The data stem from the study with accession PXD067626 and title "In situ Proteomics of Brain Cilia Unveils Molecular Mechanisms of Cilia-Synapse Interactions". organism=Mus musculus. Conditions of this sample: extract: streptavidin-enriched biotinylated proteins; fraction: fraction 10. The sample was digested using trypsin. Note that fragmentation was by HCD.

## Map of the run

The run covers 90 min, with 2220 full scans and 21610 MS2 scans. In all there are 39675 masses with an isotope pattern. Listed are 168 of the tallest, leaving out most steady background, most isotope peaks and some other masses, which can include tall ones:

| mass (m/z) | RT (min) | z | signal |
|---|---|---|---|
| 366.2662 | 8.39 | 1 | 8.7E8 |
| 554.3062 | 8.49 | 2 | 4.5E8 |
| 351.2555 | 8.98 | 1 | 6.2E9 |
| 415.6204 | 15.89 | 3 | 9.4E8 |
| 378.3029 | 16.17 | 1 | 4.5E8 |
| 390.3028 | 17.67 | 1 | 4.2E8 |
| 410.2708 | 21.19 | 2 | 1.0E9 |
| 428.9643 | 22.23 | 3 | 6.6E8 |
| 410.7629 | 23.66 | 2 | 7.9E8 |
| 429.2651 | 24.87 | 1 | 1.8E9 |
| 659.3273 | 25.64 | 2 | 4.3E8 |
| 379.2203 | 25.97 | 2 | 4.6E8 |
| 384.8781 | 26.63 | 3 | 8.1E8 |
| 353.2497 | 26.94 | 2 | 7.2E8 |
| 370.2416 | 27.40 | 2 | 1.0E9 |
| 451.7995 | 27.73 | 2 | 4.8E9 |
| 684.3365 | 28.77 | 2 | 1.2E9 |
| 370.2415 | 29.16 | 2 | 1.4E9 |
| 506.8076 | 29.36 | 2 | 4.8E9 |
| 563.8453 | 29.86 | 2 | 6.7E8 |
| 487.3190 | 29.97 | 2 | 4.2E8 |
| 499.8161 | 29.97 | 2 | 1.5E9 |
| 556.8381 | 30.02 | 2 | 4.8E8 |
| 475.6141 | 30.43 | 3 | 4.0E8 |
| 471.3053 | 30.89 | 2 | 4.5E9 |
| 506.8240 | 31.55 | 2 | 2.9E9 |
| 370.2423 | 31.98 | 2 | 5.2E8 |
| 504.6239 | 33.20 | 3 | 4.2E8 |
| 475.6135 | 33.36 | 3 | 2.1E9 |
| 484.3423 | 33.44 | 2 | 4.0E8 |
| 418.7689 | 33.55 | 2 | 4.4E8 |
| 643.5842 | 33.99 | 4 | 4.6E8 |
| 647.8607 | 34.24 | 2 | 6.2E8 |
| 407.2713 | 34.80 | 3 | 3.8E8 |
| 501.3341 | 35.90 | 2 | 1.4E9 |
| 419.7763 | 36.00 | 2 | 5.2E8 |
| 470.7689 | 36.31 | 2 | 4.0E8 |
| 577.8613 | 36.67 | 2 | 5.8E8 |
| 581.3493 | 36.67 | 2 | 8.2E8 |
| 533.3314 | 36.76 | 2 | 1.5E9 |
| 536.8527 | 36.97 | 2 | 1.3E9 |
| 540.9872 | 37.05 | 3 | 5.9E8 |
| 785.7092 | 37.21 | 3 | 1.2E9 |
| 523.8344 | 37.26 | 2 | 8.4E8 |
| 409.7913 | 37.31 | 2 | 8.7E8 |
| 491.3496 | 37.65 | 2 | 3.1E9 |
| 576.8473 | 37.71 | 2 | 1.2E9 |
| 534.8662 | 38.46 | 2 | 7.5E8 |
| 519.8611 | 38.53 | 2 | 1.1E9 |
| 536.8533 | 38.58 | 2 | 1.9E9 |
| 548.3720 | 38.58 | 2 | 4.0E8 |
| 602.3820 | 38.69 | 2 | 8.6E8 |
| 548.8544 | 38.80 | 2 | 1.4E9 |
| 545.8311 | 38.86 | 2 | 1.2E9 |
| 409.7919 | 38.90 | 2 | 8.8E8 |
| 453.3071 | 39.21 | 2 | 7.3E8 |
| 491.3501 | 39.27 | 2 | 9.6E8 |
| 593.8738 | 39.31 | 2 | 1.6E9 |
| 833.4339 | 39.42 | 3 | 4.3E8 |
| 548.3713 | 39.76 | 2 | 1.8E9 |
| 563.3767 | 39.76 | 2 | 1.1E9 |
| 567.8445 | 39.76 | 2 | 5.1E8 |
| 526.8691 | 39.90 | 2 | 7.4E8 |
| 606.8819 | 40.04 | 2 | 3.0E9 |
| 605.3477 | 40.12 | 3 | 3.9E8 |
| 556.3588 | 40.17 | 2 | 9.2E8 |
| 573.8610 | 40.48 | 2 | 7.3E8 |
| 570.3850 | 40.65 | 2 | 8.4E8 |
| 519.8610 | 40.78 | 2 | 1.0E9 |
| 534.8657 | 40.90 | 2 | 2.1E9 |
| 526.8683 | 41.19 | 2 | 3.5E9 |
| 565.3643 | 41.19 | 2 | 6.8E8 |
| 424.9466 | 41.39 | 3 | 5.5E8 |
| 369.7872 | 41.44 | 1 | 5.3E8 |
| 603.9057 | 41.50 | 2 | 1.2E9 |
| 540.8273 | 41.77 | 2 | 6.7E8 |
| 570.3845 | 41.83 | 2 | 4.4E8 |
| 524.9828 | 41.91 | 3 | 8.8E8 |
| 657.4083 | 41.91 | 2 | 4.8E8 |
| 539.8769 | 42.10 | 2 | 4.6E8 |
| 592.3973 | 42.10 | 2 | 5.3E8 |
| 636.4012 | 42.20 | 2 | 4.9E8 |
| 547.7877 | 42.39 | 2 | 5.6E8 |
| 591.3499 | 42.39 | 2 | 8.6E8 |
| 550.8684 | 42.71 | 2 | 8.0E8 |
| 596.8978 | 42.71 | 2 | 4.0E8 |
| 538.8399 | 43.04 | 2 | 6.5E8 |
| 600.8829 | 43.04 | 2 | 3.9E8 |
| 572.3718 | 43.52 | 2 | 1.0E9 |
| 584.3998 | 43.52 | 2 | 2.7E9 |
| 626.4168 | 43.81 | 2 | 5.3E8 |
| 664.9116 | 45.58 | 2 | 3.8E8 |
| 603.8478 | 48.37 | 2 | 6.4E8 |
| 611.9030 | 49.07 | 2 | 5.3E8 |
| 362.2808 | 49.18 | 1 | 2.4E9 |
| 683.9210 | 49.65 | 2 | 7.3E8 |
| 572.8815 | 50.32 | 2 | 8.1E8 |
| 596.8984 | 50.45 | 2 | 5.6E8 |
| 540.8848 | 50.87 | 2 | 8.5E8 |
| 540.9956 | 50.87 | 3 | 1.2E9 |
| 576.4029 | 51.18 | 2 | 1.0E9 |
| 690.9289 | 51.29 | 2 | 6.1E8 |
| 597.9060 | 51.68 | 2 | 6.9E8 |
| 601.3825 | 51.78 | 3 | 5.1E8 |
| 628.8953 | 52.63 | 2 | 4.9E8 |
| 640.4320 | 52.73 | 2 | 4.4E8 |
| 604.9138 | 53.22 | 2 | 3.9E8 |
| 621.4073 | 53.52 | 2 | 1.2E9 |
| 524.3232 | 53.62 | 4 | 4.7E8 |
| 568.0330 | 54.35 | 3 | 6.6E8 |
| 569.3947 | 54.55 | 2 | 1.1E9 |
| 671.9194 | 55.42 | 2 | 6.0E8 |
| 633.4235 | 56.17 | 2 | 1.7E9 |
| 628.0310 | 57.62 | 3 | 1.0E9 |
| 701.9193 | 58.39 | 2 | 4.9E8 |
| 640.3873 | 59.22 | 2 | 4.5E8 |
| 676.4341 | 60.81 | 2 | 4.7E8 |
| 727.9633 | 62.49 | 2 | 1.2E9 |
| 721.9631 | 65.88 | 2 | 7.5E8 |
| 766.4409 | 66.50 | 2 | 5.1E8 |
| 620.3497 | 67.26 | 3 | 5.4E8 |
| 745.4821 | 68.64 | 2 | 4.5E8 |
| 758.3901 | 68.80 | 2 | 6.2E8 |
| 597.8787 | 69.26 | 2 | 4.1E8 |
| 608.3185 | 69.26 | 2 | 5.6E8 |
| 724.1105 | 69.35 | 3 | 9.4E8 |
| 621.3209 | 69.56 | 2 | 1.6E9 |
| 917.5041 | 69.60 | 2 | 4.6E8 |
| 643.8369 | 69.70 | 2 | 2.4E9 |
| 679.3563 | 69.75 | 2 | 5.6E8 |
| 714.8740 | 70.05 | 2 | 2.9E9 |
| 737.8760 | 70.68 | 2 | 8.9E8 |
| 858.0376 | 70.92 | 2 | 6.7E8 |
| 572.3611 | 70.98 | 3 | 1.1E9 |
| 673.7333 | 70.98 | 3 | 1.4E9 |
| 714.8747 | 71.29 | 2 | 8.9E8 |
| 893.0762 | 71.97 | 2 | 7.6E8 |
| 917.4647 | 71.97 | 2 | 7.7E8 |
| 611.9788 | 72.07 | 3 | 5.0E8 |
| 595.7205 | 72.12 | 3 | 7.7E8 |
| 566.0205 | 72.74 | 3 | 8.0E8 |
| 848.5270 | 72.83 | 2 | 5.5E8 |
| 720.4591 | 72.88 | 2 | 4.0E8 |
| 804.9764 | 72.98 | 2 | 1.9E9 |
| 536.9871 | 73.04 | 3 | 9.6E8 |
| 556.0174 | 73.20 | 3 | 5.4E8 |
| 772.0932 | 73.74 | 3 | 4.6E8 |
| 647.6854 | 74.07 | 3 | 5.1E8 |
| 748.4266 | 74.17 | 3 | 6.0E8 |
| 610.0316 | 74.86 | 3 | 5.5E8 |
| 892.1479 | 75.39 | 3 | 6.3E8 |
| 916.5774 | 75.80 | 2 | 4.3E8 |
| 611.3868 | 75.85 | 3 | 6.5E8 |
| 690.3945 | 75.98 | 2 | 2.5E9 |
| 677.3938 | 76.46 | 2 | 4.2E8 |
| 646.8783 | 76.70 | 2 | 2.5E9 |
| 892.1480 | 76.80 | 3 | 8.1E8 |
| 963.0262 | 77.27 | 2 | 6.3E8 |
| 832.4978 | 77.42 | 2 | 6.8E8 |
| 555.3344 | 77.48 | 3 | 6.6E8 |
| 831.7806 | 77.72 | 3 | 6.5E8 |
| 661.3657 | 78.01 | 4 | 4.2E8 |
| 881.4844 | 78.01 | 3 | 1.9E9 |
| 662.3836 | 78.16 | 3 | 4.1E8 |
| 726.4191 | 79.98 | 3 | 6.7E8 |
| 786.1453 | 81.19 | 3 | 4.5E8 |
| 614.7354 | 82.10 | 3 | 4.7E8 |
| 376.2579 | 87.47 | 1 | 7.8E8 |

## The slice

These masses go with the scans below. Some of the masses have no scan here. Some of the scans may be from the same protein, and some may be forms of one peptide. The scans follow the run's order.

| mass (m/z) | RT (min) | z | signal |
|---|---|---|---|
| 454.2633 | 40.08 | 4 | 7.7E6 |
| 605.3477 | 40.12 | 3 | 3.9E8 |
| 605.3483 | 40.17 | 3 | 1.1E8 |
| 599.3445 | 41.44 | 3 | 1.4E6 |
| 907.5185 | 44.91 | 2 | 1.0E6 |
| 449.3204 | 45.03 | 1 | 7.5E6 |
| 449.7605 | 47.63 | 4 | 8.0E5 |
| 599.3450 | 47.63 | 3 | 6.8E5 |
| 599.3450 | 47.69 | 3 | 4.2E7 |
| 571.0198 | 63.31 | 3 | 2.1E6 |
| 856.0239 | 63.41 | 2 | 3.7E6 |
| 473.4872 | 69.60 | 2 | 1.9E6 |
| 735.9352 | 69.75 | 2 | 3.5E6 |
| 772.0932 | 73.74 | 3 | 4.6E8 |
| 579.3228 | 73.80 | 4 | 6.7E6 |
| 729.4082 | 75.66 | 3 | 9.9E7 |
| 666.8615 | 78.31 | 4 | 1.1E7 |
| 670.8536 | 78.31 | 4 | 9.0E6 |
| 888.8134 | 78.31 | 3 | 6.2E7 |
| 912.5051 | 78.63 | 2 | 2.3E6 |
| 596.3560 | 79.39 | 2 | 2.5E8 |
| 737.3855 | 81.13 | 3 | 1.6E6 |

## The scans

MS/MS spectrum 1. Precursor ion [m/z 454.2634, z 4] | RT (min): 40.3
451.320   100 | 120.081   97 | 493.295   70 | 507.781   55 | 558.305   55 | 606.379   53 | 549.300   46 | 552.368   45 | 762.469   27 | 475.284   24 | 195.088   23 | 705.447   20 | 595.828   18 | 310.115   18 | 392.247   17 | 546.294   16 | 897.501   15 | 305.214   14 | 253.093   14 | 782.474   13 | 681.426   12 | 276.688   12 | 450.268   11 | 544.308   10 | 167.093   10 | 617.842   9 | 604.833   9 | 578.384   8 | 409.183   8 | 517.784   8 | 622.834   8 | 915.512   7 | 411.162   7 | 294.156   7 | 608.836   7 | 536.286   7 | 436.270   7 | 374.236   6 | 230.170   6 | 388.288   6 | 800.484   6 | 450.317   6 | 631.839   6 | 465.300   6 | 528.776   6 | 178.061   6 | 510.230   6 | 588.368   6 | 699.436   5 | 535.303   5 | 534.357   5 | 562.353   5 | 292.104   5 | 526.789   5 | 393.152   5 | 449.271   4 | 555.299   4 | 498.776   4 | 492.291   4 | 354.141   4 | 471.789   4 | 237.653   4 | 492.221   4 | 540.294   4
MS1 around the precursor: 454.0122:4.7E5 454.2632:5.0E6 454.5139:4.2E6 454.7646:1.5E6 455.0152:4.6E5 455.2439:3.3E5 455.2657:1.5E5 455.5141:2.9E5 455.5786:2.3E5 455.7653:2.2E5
Assigned peaks: 120.081 is Imm-F; 167.093 is internal GH-CO; 195.088 is internal GH; 253.093 is internal HD; 276.688 is y2++; 294.156 is internal VGH; 305.214 is cleaved tag; 310.115 is internal GHD; 354.141 is internal HDT; 392.247 is b1; 409.183 is internal VGHD; 411.162 is internal GHDT; 450.268 is b6++; 451.320 is y1; 465.300 is a2; 475.284 is b2-H2O; 493.295 is b2; 498.776 is b7-H2O++; 507.781 is b7++; 517.784 is y6-H2O++; 526.789 is y6++; 534.357 is y2-H2O; 546.294 is y7-H2O++; 549.300 is b8-H2O++; 552.368 is y2; 555.299 is y7++; 558.305 is b8++; 578.384 is a3; 588.368 is b3-H2O; 595.828 is y8-H2O++; 604.833 is y8++; 606.379 is b3; 622.834 is b9-H2O++; 631.839 is b9++; 681.426 is y3-H2O; 699.436 is y3; 705.447 is b4; 762.469 is b5; 782.474 is y4-H2O; 800.484 is y4; 897.501 is y5-H2O; 915.512 is y5
ID: (tmtpro)-STLVGHDTFTK(tmtpro)
Match probability: 99%
Protein: Streptavidin (P22629, Streptomyces avidinii), a common contaminant

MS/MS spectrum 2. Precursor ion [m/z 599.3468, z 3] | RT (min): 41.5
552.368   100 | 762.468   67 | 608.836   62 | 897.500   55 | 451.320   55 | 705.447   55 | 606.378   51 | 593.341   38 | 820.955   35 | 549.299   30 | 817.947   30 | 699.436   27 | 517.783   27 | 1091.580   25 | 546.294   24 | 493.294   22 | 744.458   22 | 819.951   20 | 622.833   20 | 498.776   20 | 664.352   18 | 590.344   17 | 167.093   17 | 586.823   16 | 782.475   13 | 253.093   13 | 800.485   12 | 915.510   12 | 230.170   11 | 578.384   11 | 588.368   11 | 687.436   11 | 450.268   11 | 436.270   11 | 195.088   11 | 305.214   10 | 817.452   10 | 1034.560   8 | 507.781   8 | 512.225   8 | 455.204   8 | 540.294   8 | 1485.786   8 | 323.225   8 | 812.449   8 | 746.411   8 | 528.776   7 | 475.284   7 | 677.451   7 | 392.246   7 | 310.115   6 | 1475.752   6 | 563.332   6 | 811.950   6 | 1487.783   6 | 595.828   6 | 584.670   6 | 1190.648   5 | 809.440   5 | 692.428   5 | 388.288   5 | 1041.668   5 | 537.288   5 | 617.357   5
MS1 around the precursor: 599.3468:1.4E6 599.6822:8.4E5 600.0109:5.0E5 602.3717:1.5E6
Compared with scan 1, this peptide measures about 18.01 Da lighter. Shared peaks include that scan's b3, b4, b5, b6++, y1, y2, y3 and y4. Shifted by that mass, divided by the ion's charge: scan 1's b7++ to 498.776, b8++ to 549.299, b9++ to 622.833, y5 to 897.500, y6++ to 517.783.
Assigned peaks: 167.093 is internal GH-CO; 195.088 is internal GH; 305.214 is cleaved tag; 392.246 is b1; 450.268 is b6++; 451.320 is y1; 475.284 is b2-H2O; 493.294 is b2; 498.776 is b7++; 517.783 is y6++; 537.288 is y7-H2O++; 540.294 is b8-H2O++; 546.294 is y7++; 549.299 is b8++; 552.368 is y2; 578.384 is a3; 586.823 is y8-H2O++; 588.368 is b3-H2O; 593.341 is p-H2O+++; 595.828 is y8++; 606.378 is b3; 622.833 is b9++; 664.352 is b10-H2O++; 677.451 is a4; 687.436 is b4-H2O; 699.436 is y3; 705.447 is b4; 744.458 is b5-H2O; 762.468 is b5; 782.475 is y4-H2O; 800.485 is y4; 897.500 is y5; 1034.560 is y6; 1091.580 is y7; 1190.648 is y8
ID: (tmtpro)-STLVGHD(-h2o)TFTK(tmtpro)
Match probability: 65%
Alternative assignments: (tmtpro)-STLVGHDT(-h2o)FTK(tmtpro) (confidence 25%)
The peaks do not settle the modification site.
Protein: Streptavidin (P22629, Streptomyces avidinii), a common contaminant

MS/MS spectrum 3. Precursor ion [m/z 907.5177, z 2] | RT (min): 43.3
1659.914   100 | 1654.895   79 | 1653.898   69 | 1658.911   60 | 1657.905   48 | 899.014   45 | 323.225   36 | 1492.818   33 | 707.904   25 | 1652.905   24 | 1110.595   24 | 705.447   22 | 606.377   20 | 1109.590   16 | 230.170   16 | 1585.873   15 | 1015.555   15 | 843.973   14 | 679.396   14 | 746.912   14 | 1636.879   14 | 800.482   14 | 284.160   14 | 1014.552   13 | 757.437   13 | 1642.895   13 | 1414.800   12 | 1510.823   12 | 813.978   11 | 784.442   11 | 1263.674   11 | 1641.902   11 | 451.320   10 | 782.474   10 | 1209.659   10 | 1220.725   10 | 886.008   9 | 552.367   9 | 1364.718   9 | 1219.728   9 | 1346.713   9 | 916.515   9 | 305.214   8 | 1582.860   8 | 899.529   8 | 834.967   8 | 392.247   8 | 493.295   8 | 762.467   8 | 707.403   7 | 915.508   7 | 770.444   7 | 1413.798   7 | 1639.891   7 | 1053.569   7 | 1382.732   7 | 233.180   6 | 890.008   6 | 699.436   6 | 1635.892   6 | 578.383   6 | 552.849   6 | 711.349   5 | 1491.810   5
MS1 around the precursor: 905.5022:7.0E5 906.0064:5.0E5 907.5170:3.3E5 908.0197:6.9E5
The same neutral mass as scan 1, in a different charge state, but 3 min later. The peaks in common include that scan's b3, b4, b5, y1, y2, y3, y4 and y5.
Assigned peaks: 305.214 is cleaved tag; 392.247 is b1; 451.320 is y1; 493.295 is b2; 552.367 is y2; 578.383 is a3; 606.377 is b3; 699.436 is y3; 705.447 is b4; 762.467 is b5; 782.474 is y4-H2O; 800.482 is y4; 899.529 is b6; 915.508 is y5; 1014.552 is b7; 1015.555 is b7 isotope; 1109.590 is y7
ID: (tmtpro)-STLVGHDTFTK(tmtpro)
Match probability: 99%
Protein: Streptavidin (P22629, Streptomyces avidinii), a common contaminant

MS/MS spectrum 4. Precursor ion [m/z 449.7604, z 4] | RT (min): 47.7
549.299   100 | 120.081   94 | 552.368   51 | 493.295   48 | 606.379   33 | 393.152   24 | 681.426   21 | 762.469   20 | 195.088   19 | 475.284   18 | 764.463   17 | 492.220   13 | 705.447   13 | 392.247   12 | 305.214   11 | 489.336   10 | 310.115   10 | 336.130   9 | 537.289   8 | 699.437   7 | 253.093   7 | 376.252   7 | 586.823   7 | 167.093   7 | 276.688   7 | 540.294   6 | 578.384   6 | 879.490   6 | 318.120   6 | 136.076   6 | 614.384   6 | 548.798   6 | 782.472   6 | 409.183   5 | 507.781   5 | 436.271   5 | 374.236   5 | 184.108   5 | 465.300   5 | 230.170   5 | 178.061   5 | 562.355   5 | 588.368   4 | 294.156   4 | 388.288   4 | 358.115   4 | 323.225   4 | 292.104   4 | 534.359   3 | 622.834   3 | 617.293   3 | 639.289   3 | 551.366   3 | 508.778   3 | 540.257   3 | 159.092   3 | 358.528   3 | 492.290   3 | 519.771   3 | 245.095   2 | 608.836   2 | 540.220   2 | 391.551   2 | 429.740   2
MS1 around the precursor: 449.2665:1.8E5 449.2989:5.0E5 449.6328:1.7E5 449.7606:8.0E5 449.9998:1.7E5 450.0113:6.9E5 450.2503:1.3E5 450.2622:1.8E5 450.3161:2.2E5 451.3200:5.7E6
Relative to scan 3, this peptide measures about 18.01 Da lighter. The peaks in common include scan 3's b1, b2, b3, b4, b5, y2 and y3. Moved by the same mass: scan 3's y4 to 782.472.
Assigned peaks: 120.081 is Imm-F; 167.093 is internal GH-CO; 195.088 is internal GH; 253.093 is internal HD; 276.688 is y2++; 294.156 is internal VGH; 305.214 is cleaved tag; 310.115 is internal GHD; 318.120 is internal HDT(-h2o)-H2O; 336.130 is internal HDT(-h2o); 392.247 is b1; 393.152 is internal GHDT(-h2o); 409.183 is internal VGHD; 465.300 is a2; 475.284 is b2-H2O; 493.295 is b2; 507.781 is b7++; 508.778 is y6-H2O++; 534.359 is y2-H2O; 537.289 is y7-H2O++; 540.294 is b8-H2O++; 549.299 is b8++; 552.368 is y2; 578.384 is a3; 586.823 is y8-H2O++; 588.368 is b3-H2O; 606.379 is b3; 622.834 is b9++; 681.426 is y3-H2O; 699.437 is y3; 705.447 is b4; 762.469 is b5; 764.463 is y4-H2O; 782.472 is y4; 879.490 is y5-H2O
ID: (tmtpro)-STLVGHDT(-h2o)FTK(tmtpro)
Match probability: 90%
Protein: Streptavidin (P22629, Streptomyces avidinii), a common contaminant

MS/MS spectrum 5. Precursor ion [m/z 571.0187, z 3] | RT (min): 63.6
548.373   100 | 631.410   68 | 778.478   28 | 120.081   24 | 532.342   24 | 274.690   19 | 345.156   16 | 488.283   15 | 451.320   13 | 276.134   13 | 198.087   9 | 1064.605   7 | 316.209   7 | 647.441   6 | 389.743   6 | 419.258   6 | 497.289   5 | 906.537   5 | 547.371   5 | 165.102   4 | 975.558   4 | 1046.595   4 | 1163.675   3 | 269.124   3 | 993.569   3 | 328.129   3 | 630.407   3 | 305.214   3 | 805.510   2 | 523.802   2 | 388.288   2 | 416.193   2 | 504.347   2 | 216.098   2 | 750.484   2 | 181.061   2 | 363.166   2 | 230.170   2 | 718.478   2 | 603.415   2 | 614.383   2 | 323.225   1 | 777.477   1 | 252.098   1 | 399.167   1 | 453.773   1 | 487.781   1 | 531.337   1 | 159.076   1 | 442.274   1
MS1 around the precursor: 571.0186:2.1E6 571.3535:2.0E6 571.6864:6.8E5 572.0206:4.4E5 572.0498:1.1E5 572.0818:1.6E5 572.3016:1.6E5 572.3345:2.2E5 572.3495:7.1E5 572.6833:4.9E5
Assigned peaks: 120.081 is Imm-F; 159.076 is internal SA; 198.087 is internal QS-H2O; 216.098 is internal QS; 274.690 is y2++; 276.134 is internal FQ; 305.214 is cleaved tag; 345.156 is internal FQS-H2O; 363.166 is internal FQS; 419.258 is b1; 451.320 is y1; 488.283 is internal IVFQ; 504.347 is a2; 532.342 is b2; 548.373 is y2; 603.415 is a3; 614.383 is b3-NH3; 631.410 is b3; 647.441 is y3; 718.478 is y4; 750.484 is a4; 778.478 is b4; 805.510 is y5; 906.537 is b5; 975.558 is b6-H2O; 993.569 is b6; 1046.595 is b7-H2O; 1064.605 is b7; 1163.675 is b8
ID: (tmtpro)-NIVFQSAVPK(tmtpro)
Match probability: 99%
Protein: ADP-ribosylation factor-binding protein GGA1 (Gga1, Q8R0H9)

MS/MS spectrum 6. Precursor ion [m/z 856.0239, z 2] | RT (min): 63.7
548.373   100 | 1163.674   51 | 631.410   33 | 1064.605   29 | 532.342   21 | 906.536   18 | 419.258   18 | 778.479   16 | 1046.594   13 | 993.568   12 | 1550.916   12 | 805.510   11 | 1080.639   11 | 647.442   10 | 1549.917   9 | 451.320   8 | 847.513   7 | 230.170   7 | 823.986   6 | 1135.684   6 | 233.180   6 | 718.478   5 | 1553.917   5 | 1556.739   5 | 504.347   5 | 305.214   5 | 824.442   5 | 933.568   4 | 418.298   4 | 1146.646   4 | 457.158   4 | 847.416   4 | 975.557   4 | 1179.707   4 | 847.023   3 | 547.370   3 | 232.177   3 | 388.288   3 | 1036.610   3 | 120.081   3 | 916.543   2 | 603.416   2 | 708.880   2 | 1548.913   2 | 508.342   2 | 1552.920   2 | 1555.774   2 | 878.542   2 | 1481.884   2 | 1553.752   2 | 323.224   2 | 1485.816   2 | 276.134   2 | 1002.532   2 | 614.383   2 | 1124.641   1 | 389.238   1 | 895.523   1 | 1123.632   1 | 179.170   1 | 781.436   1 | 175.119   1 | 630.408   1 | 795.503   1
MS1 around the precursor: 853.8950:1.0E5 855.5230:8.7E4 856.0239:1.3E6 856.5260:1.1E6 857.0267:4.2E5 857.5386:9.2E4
Same neutral mass as scan 5, at another charge and at about the same time. The peaks in common include scan 5's b6, b7, b8, y1, y2, y3, y4 and y5.
Assigned peaks: 120.081 is Imm-F; 276.134 is internal FQ; 305.214 is cleaved tag; 419.258 is b1; 451.320 is y1; 504.347 is a2; 532.342 is b2; 548.373 is y2; 603.416 is a3; 614.383 is b3-NH3; 631.410 is b3; 647.442 is y3; 718.478 is y4; 778.479 is b4; 805.510 is y5; 847.023 is p-H2O++; 847.513 is p-NH3++; 878.542 is a5; 906.536 is b5; 916.543 is y6-NH3; 933.568 is y6; 975.557 is b6-H2O; 993.568 is b6; 1036.610 is a7; 1046.594 is b7-H2O; 1064.605 is b7; 1080.639 is y7; 1135.684 is a8; 1146.646 is b8-NH3; 1163.674 is b8; 1179.707 is y8
ID: (tmtpro)-NIVFQSAVPK(tmtpro)
Match probability: 99%
Protein: ADP-ribosylation factor-binding protein GGA1 (Gga1, Q8R0H9)

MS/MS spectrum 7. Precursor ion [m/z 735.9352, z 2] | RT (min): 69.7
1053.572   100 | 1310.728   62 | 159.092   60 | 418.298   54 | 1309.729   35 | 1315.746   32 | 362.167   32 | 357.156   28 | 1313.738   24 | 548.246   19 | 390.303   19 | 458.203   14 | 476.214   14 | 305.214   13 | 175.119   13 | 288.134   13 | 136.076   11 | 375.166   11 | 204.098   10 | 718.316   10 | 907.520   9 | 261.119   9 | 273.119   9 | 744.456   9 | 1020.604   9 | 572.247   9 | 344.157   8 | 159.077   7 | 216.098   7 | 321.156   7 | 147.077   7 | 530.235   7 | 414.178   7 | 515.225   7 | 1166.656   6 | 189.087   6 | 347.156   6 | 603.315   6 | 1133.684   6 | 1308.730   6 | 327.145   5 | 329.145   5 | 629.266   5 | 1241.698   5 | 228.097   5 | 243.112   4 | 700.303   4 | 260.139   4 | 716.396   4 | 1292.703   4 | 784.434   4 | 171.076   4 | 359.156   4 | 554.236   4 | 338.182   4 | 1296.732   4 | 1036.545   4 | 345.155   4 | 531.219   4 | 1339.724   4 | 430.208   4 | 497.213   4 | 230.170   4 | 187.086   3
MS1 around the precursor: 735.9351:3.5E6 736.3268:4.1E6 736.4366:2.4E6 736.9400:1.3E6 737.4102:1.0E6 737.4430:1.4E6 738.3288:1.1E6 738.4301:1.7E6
Assigned peaks: 136.076 is Imm-Y; 175.119 is y1; 305.214 is cleaved tag; 321.156 is y2-NH3; 338.182 is y2; 390.303 is a1; 418.298 is b1; 603.315 is internal PATGYL; 744.456 is b5; 784.434 is y6; 907.520 is b6; 1020.604 is b7; 1036.545 is y9-NH3; 1053.572 is y9; 1133.684 is b8
ID: (tmtpro)-LPATGYLIYR
Match probability: 99%
Protein: Ras and Rab interactor 1 (Rin1, Q921Q7)

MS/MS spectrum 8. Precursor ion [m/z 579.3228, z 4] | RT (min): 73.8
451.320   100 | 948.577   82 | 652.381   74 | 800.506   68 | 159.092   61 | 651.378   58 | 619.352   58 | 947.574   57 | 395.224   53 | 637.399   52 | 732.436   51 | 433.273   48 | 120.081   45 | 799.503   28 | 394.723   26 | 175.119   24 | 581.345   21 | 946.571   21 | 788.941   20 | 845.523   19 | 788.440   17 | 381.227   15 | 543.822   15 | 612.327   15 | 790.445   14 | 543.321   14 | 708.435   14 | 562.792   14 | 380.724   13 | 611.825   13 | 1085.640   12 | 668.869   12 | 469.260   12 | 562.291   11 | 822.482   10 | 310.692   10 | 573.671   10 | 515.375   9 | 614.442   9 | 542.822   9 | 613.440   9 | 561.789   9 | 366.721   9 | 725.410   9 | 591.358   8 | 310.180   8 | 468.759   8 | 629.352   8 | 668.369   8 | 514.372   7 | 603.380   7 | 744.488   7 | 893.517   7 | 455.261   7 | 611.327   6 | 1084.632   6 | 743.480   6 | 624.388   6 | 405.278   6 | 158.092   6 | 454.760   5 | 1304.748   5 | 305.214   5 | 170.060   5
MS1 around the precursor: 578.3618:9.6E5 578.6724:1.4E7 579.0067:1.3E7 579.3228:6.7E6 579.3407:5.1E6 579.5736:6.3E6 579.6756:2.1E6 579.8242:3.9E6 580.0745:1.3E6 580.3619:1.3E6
Assigned peaks: 159.092 is Imm-W; 305.214 is cleaved tag; 310.692 is y2-NH3++; 405.278 is a1; 433.273 is b1; 451.320 is y1; 591.358 is a2; 619.352 is b2; 637.399 is y2; 708.435 is y3; 732.436 is b3; 822.482 is y4; 845.523 is b4; 893.517 is y5; 946.571 is b5
ID: (tmtpro)-QWLLTSGTTEANAWK(tmtpro)
Match probability: 99%
Protein: Streptavidin (P22629, Streptomyces avidinii), a common contaminant

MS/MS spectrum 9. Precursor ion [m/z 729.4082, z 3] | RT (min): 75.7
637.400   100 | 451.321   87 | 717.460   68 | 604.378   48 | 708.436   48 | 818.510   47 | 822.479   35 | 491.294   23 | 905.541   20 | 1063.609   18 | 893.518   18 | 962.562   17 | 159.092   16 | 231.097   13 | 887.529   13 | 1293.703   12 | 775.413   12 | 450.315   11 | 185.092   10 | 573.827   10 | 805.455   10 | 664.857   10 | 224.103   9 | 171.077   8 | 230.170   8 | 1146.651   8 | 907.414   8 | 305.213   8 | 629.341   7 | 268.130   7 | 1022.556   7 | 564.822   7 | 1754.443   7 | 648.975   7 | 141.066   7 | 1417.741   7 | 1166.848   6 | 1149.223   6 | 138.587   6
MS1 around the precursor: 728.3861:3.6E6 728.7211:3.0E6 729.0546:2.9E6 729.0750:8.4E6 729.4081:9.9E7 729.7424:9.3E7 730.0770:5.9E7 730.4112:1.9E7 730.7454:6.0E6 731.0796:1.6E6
Relative to scan 8, this peptide measures about 128.06 Da lighter. Shared peaks include scan 8's y1, y2, y3, y4 and y5. Shifted by that mass: scan 8's b2 to 491.294 (b1 here), b3 to 604.378 (b2 here), b4 to 717.460 (b3 here), b5 to 818.510 (b4 here).
Assigned peaks: 159.092 is Imm-W; 231.097 is internal TE; 305.213 is cleaved tag; 451.321 is y1; 491.294 is b1; 604.378 is b2; 637.400 is y2; 708.436 is y3; 717.460 is b3; 805.455 is y4-NH3; 818.510 is b4; 822.479 is y4; 887.529 is b5-H2O; 893.518 is y5; 905.541 is b5; 962.562 is b6; 1022.556 is y6; 1063.609 is b7; 1146.651 is b8-H2O; 1293.703 is b9
ID: (tmtpro)-WLLTSGTTEANAWK(tmtpro)
Match probability: 99%
Protein: Streptavidin (P22629, Streptomyces avidinii), a common contaminant

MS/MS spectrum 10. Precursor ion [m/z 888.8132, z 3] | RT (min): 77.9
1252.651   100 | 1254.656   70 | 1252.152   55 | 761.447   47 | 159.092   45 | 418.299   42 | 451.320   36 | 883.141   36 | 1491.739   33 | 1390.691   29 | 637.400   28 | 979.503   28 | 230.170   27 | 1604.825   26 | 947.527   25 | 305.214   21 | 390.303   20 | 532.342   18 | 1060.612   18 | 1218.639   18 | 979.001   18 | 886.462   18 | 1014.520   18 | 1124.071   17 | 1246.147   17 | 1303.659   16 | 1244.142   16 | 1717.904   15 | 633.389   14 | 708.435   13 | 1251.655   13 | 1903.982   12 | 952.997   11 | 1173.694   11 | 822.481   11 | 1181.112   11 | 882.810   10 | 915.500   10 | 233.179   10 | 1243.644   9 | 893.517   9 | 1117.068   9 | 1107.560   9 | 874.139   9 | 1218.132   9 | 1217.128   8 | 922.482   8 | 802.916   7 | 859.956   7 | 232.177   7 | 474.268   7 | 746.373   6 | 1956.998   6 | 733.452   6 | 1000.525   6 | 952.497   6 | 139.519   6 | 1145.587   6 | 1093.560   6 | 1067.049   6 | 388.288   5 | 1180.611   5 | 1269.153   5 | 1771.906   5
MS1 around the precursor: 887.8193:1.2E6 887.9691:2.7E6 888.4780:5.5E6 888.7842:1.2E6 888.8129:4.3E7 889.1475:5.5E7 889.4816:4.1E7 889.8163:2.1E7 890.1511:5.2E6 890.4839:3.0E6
Against scan 8, this peptide measures about 350.16 Da heavier. Shared peaks include scan 8's y1, y2, y3, y4 and y5.
Assigned peaks: 159.092 is Imm-W; 305.214 is cleaved tag; 390.303 is a1; 418.299 is b1; 451.320 is y1; 532.342 is b2; 633.389 is b3; 637.400 is y2; 708.435 is y3; 733.452 is a4; 746.373 is y11++; 761.447 is b4; 802.916 is y12++; 822.481 is y4; 882.810 is p-H2O+++; 883.141 is p-NH3+++; 893.517 is y5; 947.527 is b5; 952.497 is y14++; 952.997 is y14++ isotope; 1060.612 is b6; 1067.049 is y16++; 1124.071 is y17++; 1145.587 is y7; 1173.694 is b7; 1303.659 is y9; 1390.691 is y10; 1491.739 is y11; 1604.825 is y12; 1717.904 is y13; 1771.906 is b13; 1903.982 is y14; 1956.998 is b15
ID: (tmtpro)-INTQWLLTSGTTEANAWK(tmtpro), carrying a sodium ion in place of a proton (+21.982 Da) at an undetermined site
Match probability: 90%
Protein: Streptavidin (P22629, Streptomyces avidinii), a common contaminant

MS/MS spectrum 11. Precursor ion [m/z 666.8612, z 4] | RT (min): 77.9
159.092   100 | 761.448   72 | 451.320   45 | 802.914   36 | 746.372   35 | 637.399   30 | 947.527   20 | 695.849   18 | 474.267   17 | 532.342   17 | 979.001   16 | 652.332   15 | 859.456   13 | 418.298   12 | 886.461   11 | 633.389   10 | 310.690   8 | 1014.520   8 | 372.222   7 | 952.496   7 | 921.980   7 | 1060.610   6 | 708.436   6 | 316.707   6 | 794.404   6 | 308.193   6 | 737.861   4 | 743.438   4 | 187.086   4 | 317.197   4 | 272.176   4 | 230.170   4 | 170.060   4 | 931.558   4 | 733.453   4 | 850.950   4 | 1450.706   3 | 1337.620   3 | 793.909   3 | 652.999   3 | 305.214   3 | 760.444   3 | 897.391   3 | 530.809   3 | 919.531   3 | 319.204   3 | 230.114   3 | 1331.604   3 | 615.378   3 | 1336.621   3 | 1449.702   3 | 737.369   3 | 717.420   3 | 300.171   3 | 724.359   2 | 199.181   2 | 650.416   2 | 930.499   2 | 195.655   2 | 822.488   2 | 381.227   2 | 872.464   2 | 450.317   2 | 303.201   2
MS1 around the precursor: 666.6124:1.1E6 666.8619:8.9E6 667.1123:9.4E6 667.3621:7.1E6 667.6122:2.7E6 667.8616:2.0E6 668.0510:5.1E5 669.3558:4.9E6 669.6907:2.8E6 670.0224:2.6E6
The same neutral mass as scan 10, in a different charge state and at about the same time. Recurring here: scan 10's b5, b6, y1, y2, y3, y11++, y12++ and y14++.
Assigned peaks: 159.092 is Imm-W; 230.114 is internal TQ; 272.176 is internal WL-CO; 300.171 is internal WL; 305.214 is cleaved tag; 310.690 is y2-NH3++; 319.204 is y2++; 418.298 is b1; 451.320 is y1; 532.342 is b2; 615.378 is b3-H2O; 633.389 is b3; 637.399 is y2; 652.332 is y9++; 695.849 is y10++; 708.436 is y3; 733.453 is a4; 737.369 is y11-H2O++; 737.861 is y11-NH3++; 743.438 is b4-H2O; 746.372 is y11++; 761.448 is b4; 793.909 is y12-H2O++; 794.404 is y12-NH3++; 802.914 is y12++; 850.950 is y13-NH3++; 859.456 is y13++; 919.531 is a5; 930.499 is b5-NH3; 947.527 is b5; 952.496 is y14++; 1060.610 is b6
ID: (tmtpro)-INTQWLLTSGTTEANAWK(tmtpro) + a sodium ion in place of a proton (+21.982 Da) (site open)
Match probability: 90%
Protein: Streptavidin (P22629, Streptomyces avidinii), a common contaminant

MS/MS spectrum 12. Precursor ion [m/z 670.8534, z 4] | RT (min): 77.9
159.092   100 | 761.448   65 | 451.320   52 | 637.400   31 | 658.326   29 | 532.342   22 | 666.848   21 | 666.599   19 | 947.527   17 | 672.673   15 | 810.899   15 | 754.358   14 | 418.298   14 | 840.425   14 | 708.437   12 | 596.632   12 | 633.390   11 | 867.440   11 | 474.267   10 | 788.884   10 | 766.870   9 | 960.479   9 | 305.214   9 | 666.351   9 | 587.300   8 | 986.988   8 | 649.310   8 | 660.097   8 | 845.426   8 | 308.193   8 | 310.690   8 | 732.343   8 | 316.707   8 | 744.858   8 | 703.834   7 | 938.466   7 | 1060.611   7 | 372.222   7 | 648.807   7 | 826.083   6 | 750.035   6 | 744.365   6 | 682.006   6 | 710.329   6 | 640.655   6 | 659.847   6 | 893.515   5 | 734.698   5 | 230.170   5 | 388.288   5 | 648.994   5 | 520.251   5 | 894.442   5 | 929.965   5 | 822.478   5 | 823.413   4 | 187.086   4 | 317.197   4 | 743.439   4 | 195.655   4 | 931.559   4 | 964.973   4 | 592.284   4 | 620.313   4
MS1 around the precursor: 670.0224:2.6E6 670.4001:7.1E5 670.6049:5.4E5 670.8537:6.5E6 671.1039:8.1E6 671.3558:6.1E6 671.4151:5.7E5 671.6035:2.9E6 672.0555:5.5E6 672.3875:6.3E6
Relative to scan 10, this peptide measures about 15.97 Da heavier. The peaks in common include that scan's b4, b5, b6, y1, y2, y3, y4 and y5. Shifted by that mass, divided by the ion's charge: that scan's y11++ to 754.358, y12++ to 810.899, y14++ to 960.479.
Assigned peaks: 159.092 is Imm-W; 305.214 is cleaved tag; 310.690 is y2-NH3++; 418.298 is b1; 451.320 is y1; 532.342 is b2; 633.390 is b3; 637.400 is y2; 666.351 is p-H2O++++; 666.599 is p-NH3++++; 666.848 is p-NH3++++ isotope; 703.834 is y10++; 708.437 is y3; 743.439 is b4-H2O; 754.358 is y11++; 761.448 is b4; 810.899 is y12++; 822.478 is y4; 867.440 is y13++; 893.515 is y5; 947.527 is b5; 960.479 is y14++; 1060.611 is b6
ID: (tmtpro)-INTQWLLTSGTTEANAWK(tmtpro) plus a calcium ion in place of two protons (+37.947 Da), site not determined
Match probability: 90%
Protein: Streptavidin (P22629, Streptomyces avidinii), a common contaminant

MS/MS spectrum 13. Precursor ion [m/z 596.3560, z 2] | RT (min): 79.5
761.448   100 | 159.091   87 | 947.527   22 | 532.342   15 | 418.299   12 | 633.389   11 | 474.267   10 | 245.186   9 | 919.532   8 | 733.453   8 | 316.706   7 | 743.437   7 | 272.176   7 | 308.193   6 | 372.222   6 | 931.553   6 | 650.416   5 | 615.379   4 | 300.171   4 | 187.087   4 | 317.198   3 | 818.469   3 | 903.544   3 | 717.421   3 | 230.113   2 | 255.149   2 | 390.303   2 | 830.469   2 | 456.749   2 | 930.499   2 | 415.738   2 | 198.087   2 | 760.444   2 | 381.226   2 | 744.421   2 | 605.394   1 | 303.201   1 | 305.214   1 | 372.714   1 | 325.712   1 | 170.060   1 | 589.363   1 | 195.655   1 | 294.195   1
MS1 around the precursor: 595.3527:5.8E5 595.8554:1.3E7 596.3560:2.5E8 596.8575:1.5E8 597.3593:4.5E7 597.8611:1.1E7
Against scan 11, this peptide measures about 1472.72 Da lighter. The peaks in common include that scan's b1, b2, b3, b4 and b5.
Assigned peaks: 159.091 is Imm-W; 230.113 is internal TQ; 245.186 is y2; 272.176 is internal WL-CO; 300.171 is internal WL; 305.214 is cleaved tag; 390.303 is a1; 418.299 is b1; 532.342 is b2; 605.394 is a3; 615.379 is b3-H2O; 633.389 is b3; 733.453 is a4; 743.437 is b4-H2O; 744.421 is b4-NH3; 761.448 is b4; 919.532 is a5; 930.499 is b5-NH3; 947.527 is b5
ID: (tmtpro)-INTQWLL
Match probability: 98%
Protein: Streptavidin (P22629, Streptomyces avidinii), a common contaminant

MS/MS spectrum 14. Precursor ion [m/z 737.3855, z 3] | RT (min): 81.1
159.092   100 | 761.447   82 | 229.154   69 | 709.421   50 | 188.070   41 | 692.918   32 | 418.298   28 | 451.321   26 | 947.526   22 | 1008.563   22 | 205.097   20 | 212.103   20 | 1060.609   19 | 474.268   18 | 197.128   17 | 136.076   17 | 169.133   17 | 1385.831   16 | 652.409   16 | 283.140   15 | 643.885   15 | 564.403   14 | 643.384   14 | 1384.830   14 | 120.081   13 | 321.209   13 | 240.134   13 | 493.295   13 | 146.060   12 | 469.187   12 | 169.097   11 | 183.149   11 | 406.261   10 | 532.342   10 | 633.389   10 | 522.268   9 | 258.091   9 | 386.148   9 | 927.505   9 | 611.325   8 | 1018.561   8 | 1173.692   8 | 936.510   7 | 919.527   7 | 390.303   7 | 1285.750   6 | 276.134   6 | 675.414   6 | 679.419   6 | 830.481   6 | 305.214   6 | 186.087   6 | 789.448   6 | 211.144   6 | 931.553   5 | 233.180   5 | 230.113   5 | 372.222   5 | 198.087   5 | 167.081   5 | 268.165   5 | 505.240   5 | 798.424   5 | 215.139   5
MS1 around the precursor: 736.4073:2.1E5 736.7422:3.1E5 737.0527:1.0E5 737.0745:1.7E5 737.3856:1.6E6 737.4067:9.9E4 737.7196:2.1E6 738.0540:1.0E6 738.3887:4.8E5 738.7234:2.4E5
Relative to scan 13, this peptide measures about 1018.44 Da heavier. Recurring here: that scan's b1, b2, b3, b4 and b5.
Assigned peaks: 159.092 is Imm-W; 205.097 is y1; 276.134 is y2; 305.214 is cleaved tag; 390.303 is a1; 418.298 is b1; 532.342 is b2; 633.389 is b3; 761.447 is b4; 919.527 is a5; 947.526 is b5; 1060.609 is b6; 1173.692 is b7
ID: (tmtpro)-INTQWLLTSGTTEANAW
Match probability: 99%
Protein: Streptavidin (P22629, Streptomyces avidinii), a common contaminant

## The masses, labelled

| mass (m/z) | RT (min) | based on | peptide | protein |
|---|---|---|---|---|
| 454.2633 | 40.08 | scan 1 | (tmtpro)-STLVGHDTFTK(tmtpro) | Streptavidin (P22629) of Streptomyces avidinii, a contaminant |
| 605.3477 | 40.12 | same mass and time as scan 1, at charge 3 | (tmtpro)-STLVGHDTFTK(tmtpro) | Streptavidin (P22629) of Streptomyces avidinii, a contaminant |
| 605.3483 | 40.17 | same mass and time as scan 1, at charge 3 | (tmtpro)-STLVGHDTFTK(tmtpro) | Streptavidin (P22629) of Streptomyces avidinii, a contaminant |
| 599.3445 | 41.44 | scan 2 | (tmtpro)-STLVGHD(-h2o)TFTK(tmtpro) (site uncertain) | Streptavidin (P22629) of Streptomyces avidinii, a contaminant |
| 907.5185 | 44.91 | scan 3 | (tmtpro)-STLVGHDTFTK(tmtpro) | Streptavidin (P22629) of Streptomyces avidinii, a contaminant |
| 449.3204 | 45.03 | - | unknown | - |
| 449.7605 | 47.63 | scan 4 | (tmtpro)-STLVGHDT(-h2o)FTK(tmtpro) | Streptavidin (P22629) of Streptomyces avidinii, a contaminant |
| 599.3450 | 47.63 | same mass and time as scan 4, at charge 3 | (tmtpro)-STLVGHDT(-h2o)FTK(tmtpro) | Streptavidin (P22629) of Streptomyces avidinii, a contaminant |
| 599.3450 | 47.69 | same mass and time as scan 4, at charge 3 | (tmtpro)-STLVGHDT(-h2o)FTK(tmtpro) | Streptavidin (P22629) of Streptomyces avidinii, a contaminant |
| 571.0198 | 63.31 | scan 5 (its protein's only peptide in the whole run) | (tmtpro)-NIVFQSAVPK(tmtpro) | Gga1 (rests on one peptide) |
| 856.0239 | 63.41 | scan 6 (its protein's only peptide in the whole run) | (tmtpro)-NIVFQSAVPK(tmtpro) | Gga1 (rests on one peptide) |
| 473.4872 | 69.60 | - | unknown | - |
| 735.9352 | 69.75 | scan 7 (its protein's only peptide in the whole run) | (tmtpro)-LPATGYLIYR | Rin1 (rests on one peptide) |
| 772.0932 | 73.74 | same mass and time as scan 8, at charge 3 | (tmtpro)-QWLLTSGTTEANAWK(tmtpro) | Streptavidin (P22629) of Streptomyces avidinii, a contaminant |
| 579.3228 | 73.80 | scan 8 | (tmtpro)-QWLLTSGTTEANAWK(tmtpro) | Streptavidin (P22629) of Streptomyces avidinii, a contaminant |
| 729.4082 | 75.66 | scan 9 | (tmtpro)-WLLTSGTTEANAWK(tmtpro) | Streptavidin (P22629) of Streptomyces avidinii, a contaminant |
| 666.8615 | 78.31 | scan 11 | (tmtpro)-INTQWLLTSGTTEANAWK(tmtpro) with a sodium ion in place of a proton (+21.982 Da); the site is not settled | Streptavidin (P22629) of Streptomyces avidinii, a contaminant |
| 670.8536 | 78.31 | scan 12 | (tmtpro)-INTQWLLTSGTTEANAWK(tmtpro) with a calcium ion in place of two protons (+37.947 Da); the site is not settled | Streptavidin (P22629) of Streptomyces avidinii, a contaminant |
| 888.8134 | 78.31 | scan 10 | (tmtpro)-INTQWLLTSGTTEANAWK(tmtpro) + a sodium ion in place of a proton (+21.982 Da) (site open) | Streptavidin (P22629) of Streptomyces avidinii, a contaminant |
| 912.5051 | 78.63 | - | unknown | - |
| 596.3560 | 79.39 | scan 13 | (tmtpro)-INTQWLL | Streptavidin (P22629) of Streptomyces avidinii, a contaminant |
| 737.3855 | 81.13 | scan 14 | (tmtpro)-INTQWLLTSGTTEANAW | Streptavidin (P22629) of Streptomyces avidinii, a contaminant |

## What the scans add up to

- Scans 1, 2, 3, 4, 8, 9, 10, 11, 12, 13 and 14: 6 peptides of Streptavidin (P22629, Streptomyces avidinii), a common contaminant. These scans cover residues 128-156 of its 183 residues.